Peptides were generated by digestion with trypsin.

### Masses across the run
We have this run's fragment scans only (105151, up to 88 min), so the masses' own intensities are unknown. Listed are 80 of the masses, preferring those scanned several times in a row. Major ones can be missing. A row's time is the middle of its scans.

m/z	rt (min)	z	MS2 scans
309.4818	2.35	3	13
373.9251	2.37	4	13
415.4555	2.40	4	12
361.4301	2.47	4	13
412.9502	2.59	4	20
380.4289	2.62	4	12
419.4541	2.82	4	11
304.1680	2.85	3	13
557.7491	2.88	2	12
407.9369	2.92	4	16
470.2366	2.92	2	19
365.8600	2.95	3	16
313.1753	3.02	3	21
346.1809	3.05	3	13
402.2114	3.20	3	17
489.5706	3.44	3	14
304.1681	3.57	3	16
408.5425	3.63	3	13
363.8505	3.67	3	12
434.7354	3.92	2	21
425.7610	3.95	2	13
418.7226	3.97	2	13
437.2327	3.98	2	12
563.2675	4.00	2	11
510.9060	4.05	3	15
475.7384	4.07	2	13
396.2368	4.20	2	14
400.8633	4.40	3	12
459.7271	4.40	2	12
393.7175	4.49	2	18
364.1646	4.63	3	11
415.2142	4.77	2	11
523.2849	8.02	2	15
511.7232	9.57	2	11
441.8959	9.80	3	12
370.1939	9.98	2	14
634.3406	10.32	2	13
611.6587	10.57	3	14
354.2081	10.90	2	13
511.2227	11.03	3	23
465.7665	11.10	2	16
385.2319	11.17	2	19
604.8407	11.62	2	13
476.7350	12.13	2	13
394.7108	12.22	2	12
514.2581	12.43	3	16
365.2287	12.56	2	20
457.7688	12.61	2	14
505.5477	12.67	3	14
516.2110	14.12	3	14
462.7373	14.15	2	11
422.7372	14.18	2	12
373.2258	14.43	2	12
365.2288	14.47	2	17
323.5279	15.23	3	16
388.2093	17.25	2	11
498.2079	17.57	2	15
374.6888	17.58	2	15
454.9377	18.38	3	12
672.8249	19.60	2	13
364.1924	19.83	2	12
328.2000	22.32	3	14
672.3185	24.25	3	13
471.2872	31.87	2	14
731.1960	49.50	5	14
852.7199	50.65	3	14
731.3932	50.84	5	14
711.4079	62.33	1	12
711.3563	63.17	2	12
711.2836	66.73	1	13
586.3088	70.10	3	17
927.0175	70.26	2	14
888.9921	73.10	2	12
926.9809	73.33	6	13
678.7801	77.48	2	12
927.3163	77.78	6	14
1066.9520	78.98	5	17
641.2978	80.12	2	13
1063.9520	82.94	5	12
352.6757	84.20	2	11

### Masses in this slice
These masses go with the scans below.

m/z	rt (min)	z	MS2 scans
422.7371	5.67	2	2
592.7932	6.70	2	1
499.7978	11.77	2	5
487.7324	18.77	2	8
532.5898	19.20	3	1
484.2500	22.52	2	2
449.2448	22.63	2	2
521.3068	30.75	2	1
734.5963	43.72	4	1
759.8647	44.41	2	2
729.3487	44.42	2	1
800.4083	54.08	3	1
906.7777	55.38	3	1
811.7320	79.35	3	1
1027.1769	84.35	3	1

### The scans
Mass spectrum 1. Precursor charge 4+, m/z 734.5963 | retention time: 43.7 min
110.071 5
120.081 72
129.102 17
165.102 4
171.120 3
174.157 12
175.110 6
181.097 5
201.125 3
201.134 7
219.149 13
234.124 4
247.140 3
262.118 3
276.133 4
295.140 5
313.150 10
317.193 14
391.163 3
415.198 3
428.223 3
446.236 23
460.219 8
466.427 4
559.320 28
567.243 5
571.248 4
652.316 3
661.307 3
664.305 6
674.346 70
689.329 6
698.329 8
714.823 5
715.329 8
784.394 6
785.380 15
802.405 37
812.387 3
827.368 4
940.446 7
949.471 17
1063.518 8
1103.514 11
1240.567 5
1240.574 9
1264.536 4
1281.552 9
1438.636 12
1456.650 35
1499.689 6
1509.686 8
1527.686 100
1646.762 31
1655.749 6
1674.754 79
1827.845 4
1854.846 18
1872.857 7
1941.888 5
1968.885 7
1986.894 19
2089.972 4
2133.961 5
Best match: FVQDAHELYHSEAFPTNFQDLEAAR, probability 0.99
Labelled peaks: 317.193: y3, 446.236: y4, 559.320: y5, 674.346: y6, 802.405: y7, 949.471: y8, 1063.518: y9, 698.329: b6, 827.368: b7, 940.446: b8, 1103.514: b9, 1240.574: b10, 664.305: b11²⁺, 1456.650: b12, 1527.686: b13, 1674.754: b14, 1872.857: b16, 1986.894: b17, 2133.961: b18, 428.223: y4-H2O, 784.394: y7-H2O, 785.380: y7-NH3, 1438.636: b12-H2O, 1509.686: b13-H2O, 1854.846: b16-H2O, 1968.885: b17-H2O, 219.149: a2, 1499.689: a13, 1646.762: a14, 234.124: NF-CO internal, 262.118: NF internal, 276.133: FQ internal, 295.140: PTN-H2O internal, 313.150: PTN internal, 391.163: FQD internal, 460.219: FPTN internal, 110.071: imm H, 120.081: imm F

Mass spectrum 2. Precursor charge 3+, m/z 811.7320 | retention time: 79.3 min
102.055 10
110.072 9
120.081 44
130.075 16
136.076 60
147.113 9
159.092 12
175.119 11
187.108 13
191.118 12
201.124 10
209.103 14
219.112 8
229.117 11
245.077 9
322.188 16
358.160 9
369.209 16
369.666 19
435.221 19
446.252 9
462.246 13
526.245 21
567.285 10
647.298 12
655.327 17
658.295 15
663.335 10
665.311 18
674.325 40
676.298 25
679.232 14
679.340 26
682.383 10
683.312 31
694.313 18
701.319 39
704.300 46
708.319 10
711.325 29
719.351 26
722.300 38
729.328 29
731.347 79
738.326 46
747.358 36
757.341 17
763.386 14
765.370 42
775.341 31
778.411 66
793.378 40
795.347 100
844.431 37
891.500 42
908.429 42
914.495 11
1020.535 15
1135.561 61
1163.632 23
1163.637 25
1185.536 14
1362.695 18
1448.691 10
Best match: AHLIEDVIEDLNYLGPDGFM(+15.99)R, probability 0.99
Labelled peaks: 175.119: y1, 526.245: y4, 738.326: y6, 369.666: y6²⁺, 795.347: y7, 908.429: y8, 1185.536: y10, 209.103: b2, 322.188: b3, 679.340: b6, 778.411: b7, 891.500: b8, 446.252: b8²⁺, 1020.535: b9, 1135.561: b10, 1362.695: b12, 763.386: b13²⁺, 462.246: y4-CH4SO, 674.325: y6-CH4SO, 731.347: y7-CH4SO, 844.431: y8-CH4SO, 201.124: DL-CO internal, 229.117: DL internal, 245.077: ED internal, 358.160: IED internal, 102.055: imm E, 110.072: imm H, 120.081: imm F, 136.076: imm Y

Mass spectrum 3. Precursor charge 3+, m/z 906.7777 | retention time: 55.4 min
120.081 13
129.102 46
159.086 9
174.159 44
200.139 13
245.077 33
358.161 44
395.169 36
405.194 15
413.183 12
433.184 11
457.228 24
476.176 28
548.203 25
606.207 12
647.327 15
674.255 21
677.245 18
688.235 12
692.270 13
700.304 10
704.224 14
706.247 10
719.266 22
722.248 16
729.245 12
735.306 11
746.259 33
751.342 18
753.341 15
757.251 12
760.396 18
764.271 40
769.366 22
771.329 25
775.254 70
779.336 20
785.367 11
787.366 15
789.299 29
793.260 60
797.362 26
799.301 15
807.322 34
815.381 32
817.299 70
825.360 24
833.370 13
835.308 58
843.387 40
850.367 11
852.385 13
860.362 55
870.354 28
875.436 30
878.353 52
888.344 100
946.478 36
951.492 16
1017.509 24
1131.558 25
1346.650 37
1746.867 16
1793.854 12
Best match: DEIVLTGNSVENVSQNAADIQQICR isolated at M+2, probability 0.60; alternatively DEIVLTGN(+0.98)SVENVSQNAADIQQICR isolated at M+1, probability 0.15; alternatively DEIVLTGNSVEN(+0.98)VSQNAADIQQICR isolated at M+1, probability 0.15
A deamidated peptide is hard to tell from a heavier isotope of the unmodified one.
Labelled peaks (top candidate): 647.327: y5, 875.436: y7, 946.478: y8, 1017.509: y9, 1131.558: y10, 1346.650: y12, 245.077: b2, 358.161: b3, 457.228: b4

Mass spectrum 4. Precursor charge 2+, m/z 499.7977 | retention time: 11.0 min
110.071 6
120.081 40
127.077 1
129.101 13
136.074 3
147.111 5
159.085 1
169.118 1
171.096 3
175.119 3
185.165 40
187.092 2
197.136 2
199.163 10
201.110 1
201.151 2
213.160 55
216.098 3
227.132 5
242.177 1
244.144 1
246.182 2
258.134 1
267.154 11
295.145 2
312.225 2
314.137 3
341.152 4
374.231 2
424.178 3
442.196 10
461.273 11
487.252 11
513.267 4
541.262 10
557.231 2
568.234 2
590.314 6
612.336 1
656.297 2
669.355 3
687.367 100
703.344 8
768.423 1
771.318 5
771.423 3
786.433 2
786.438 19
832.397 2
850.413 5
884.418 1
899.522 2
Best match: VLVPESQVK, probability 0.99
Labelled peaks: 147.111: y1, 246.182: y2, 461.273: y4, 590.314: y5, 687.367: y6, 786.438: y7, 899.522: y8, 213.160: b2, 312.225: b3, 129.101: y1-H2O, 669.355: y6-H2O, 768.423: y7-H2O, 185.165: a2, 216.098: SQ internal, 314.137: PES internal, 442.196: PESQ internal, 541.262: PESQV internal

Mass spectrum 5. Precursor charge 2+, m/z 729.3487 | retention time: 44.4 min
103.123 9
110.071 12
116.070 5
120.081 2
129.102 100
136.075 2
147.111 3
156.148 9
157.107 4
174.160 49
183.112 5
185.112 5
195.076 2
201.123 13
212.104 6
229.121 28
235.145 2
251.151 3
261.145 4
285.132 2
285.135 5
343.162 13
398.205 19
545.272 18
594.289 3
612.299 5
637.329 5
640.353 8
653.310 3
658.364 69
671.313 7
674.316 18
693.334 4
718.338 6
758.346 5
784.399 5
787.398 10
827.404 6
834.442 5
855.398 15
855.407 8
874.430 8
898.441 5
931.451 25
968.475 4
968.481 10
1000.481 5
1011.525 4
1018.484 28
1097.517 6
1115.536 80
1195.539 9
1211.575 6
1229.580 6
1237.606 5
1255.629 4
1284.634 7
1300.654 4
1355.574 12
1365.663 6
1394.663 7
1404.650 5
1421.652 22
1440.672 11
Best match: LDNPSGSLEFHLE, probability 0.99
Labelled peaks: 261.145: y2, 398.205: y3, 545.272: y4, 674.316: y5, 787.398: y6, 874.430: y7, 931.451: y8, 1018.484: y9, 1115.536: y10, 1229.580: y11, 229.121: b2, 343.162: b3, 1000.481: y9-H2O, 1097.517: y10-H2O, 1211.575: y11-H2O, 201.123: a2, 110.071: imm H, 120.081: imm F

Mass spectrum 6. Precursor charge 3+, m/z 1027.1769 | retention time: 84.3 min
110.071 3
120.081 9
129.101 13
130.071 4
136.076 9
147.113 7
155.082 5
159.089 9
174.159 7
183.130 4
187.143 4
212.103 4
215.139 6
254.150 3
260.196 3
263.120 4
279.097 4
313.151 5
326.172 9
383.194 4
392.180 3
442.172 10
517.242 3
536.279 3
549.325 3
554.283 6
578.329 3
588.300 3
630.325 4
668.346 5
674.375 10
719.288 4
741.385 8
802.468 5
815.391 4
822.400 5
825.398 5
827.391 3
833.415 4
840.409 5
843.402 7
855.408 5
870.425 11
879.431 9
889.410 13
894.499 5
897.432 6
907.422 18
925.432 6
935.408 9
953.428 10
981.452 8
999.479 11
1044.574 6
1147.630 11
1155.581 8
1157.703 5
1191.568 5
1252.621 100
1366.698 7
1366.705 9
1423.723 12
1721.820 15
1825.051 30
Best match: YDYLLTAVGAEPNTFGIPGVEEYGNFLK isolated at M+2, probability 0.85
Labelled peaks: 147.113: y1, 260.196: y2, 578.329: y5, 741.385: y6, 870.425: y7, 999.479: y8, 1155.581: y10, 1252.621: y11, 279.097: b2, 840.409: b7, 129.101: y1-H2O, 981.452: y8-H2O, 822.400: b7-H2O, 254.150: PGV internal, 313.151: PNT internal, 383.194: PGVE internal, 392.180: DYL internal, 517.242: PNTFG internal, 630.325: PNTFGI internal, 120.081: imm F, 136.076: imm Y

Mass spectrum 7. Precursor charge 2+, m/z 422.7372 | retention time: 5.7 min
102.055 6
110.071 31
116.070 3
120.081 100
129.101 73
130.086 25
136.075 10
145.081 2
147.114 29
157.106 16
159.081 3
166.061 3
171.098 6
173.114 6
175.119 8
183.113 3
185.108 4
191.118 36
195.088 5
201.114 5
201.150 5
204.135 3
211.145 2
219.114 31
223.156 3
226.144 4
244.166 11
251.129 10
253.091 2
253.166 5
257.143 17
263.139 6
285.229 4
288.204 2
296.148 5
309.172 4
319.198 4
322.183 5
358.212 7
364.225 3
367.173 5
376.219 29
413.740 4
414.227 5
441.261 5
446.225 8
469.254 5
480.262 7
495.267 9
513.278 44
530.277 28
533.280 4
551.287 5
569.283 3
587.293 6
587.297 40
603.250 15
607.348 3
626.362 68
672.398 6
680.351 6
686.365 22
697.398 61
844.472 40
Best match: FALHGTAK, probability 0.99
Labelled peaks: 147.114: y1, 319.198: y3, 376.219: y4, 513.278: y5, 257.143: y5²⁺, 626.362: y6, 697.398: y7, 219.114: b2, 469.254: b4, 129.101: y1-H2O, 130.086: y1-NH3, 358.212: y4-H2O, 495.267: y5-H2O, 680.351: b7-H2O, 191.118: a2, 441.261: a4, 414.227: parent-NH3²⁺, 844.472: parent, 195.088: HG internal, 367.173: HGTA internal, 110.071: imm H, 120.081: imm F

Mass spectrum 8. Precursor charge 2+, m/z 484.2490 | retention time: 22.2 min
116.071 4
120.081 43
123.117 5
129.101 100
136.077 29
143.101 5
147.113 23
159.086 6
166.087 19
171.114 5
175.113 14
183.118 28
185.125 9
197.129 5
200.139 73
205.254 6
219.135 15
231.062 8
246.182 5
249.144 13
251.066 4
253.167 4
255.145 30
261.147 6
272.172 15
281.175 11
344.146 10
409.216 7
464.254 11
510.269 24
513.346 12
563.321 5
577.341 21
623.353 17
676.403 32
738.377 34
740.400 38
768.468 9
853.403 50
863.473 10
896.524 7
Best match: IDDITFSR isolated at M+1, probability 0.99
Labelled peaks: 409.216: y3, 510.269: y4, 623.353: y5, 738.377: y6, 853.403: y7, 344.146: b3, 120.081: imm F

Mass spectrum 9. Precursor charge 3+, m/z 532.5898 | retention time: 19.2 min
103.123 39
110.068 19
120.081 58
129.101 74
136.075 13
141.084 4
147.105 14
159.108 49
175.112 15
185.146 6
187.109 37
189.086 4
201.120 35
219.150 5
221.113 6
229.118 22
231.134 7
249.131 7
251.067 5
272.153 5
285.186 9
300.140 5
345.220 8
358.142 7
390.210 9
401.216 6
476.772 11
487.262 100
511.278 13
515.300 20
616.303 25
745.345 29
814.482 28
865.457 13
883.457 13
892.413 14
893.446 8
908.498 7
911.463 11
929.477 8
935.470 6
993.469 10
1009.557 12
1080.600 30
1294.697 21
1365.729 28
Best match: SVVSTETFEEPSQR, probability 0.99
Labelled peaks: 390.210: y3, 487.262: y4, 616.303: y5, 745.345: y6, 892.413: y7, 993.469: y8, 187.109: b2, 300.140: y5-NH3²⁺, 120.081: imm F

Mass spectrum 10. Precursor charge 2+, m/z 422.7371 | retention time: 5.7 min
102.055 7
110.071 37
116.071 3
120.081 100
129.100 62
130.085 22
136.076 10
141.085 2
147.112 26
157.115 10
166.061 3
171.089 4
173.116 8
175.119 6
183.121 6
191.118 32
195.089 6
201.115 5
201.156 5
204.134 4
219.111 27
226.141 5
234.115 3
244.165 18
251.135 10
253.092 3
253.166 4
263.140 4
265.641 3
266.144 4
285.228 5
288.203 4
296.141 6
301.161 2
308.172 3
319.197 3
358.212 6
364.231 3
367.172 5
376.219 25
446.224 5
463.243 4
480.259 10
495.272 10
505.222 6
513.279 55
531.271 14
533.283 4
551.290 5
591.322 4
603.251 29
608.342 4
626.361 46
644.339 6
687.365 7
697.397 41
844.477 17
The same precursor as scan 7 and at about the same time. Shared peaks include scan 7's b2, y1, y3, y4, y5, y6 and y7.
Best match: FALHGTAK, probability 0.99
Labelled peaks: 147.112: y1, 319.197: y3, 376.219: y4, 513.279: y5, 626.361: y6, 697.397: y7, 219.111: b2, 129.100: y1-H2O, 130.085: y1-NH3, 358.212: y4-H2O, 495.272: y5-H2O, 191.118: a2, 195.089: HG internal, 308.172: LHG internal, 367.172: HGTA internal, 110.071: imm H, 120.081: imm F

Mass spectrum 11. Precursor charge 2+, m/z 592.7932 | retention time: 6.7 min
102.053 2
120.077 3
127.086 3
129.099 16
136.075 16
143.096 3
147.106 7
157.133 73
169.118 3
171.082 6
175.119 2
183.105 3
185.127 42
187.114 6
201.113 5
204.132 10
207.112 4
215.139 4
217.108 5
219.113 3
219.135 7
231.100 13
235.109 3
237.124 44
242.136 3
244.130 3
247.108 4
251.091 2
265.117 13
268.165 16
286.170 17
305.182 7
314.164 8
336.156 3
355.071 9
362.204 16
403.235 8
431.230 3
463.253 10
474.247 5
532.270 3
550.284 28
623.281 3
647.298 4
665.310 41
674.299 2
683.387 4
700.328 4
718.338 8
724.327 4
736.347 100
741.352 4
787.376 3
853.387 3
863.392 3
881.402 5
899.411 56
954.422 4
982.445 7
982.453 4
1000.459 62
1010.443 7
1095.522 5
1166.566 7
Best match: ALTYADSTGTGK, probability 0.99
Labelled peaks: 204.132: y2, 305.182: y3, 362.204: y4, 463.253: y5, 550.284: y6, 665.310: y7, 736.347: y8, 899.411: y9, 1000.459: y10, 185.127: b2, 532.270: y6-H2O, 647.298: y7-H2O, 718.338: y8-H2O, 881.402: y9-H2O, 982.445: y10-H2O, 1095.522: y11-H2O, 268.165: b3-H2O, 431.230: b4-H2O, 157.133: a2, 207.112: YA-CO internal, 215.139: LT internal, 235.109: YA internal, 237.124: TY-CO internal, 247.108: TY-H2O internal, 265.117: TY internal, 336.156: TYA internal, 136.075: imm Y

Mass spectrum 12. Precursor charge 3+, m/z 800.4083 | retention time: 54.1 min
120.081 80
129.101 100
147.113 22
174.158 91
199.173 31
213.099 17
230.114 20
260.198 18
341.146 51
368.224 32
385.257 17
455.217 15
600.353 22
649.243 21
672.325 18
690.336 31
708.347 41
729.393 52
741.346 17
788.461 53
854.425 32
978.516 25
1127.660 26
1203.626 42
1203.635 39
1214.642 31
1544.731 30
Best match: none found

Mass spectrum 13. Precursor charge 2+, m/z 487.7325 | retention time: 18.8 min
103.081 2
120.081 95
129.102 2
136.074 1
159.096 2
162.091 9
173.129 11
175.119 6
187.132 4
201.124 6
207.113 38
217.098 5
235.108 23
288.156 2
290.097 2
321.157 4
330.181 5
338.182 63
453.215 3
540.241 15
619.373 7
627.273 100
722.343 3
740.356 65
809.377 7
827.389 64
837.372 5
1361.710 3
Best match: FSISSDYR, probability 0.99
Labelled peaks: 175.119: y1, 338.182: y2, 540.241: y4, 627.273: y5, 740.356: y6, 827.389: y7, 235.108: b2, 321.157: y2-NH3, 722.343: y6-H2O, 809.377: y7-H2O, 217.098: b2-H2O, 330.181: b3-H2O, 207.113: a2, 173.129: SI-CO internal, 201.124: SI internal, 288.156: SIS internal, 290.097: SSD internal, 120.081: imm F, 136.074: imm Y

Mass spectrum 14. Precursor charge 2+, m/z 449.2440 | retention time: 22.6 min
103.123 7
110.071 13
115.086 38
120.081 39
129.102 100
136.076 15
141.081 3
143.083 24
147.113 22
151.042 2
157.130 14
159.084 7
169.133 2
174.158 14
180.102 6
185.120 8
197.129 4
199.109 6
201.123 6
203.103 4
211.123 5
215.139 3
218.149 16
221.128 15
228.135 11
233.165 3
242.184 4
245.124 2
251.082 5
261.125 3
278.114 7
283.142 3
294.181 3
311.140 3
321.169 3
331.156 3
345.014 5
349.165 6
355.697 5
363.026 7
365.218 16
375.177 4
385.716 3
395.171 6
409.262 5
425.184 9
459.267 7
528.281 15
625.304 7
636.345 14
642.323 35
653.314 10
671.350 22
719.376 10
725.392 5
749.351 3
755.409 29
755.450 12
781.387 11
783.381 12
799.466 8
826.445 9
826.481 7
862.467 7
Best match: AALNYFAK, probability 0.99
Labelled peaks: 147.113: y1, 218.149: y2, 365.218: y3, 528.281: y4, 642.323: y5, 755.409: y6, 826.445: y7, 143.083: b2, 129.102: y1-H2O, 201.123: y2-NH3, 625.304: y5-NH3, 115.086: a2, 425.184: NYF internal, 120.081: imm F, 136.076: imm Y

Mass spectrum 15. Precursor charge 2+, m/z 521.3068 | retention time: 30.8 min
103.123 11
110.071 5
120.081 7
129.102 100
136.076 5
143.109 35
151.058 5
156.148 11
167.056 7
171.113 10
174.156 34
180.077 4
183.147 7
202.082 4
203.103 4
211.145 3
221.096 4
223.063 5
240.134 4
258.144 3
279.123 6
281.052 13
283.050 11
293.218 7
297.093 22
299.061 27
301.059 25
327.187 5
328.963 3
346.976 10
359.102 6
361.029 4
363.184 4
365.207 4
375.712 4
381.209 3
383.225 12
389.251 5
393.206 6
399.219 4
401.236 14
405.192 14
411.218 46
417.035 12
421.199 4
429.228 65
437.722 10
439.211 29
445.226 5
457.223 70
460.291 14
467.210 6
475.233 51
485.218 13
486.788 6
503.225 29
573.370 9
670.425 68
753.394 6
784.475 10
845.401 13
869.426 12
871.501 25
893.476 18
Best match: GISNPIATIR, probability 0.90
Labelled peaks: 389.251: y3, 460.291: y4, 573.370: y5, 670.425: y6, 784.475: y7, 871.501: y8, 171.113: b2, 258.144: b3, 240.134: b3-H2O

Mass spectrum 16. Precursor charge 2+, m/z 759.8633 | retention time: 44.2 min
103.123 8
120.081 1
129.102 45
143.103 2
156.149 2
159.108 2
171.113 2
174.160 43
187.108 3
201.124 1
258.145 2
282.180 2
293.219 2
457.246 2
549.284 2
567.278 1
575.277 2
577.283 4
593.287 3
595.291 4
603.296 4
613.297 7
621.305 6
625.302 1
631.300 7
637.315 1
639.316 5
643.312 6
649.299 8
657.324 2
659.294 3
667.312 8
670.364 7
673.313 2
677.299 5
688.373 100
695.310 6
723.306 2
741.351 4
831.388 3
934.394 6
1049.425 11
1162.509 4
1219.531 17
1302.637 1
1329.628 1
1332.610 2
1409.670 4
Best match: VSIGLDCASSEFYK, probability 0.99
Labelled peaks: 457.246: y3, 673.313: y5, 831.388: y7, 934.394: y8, 1049.425: y9, 1162.509: y10, 1219.531: y11, 1332.610: y12, 187.108: b2, 129.102: y1-H2O, 282.180: b3-H2O, 120.081: imm F

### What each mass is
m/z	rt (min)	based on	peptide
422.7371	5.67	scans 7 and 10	FALHGTAK
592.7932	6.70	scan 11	ALTYADSTGTGK
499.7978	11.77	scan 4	VLVPESQVK
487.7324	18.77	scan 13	FSISSDYR
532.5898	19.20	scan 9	SVVSTETFEEPSQR
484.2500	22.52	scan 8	IDDITFSR isolated at M+1
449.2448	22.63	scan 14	AALNYFAK
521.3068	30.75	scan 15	GISNPIATIR
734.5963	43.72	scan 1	FVQDAHELYHSEAFPTNFQDLEAAR
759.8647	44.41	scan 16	VSIGLDCASSEFYK
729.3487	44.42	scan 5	LDNPSGSLEFHLE
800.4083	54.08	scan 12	unlabelled
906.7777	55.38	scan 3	DEIVLTGNSVENVSQNAADIQQICR isolated at M+2 (uncertain)
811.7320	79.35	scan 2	AHLIEDVIEDLNYLGPDGFM(+15.99)R
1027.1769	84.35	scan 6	YDYLLTAVGAEPNTFGIPGVEEYGNFLK isolated at M+2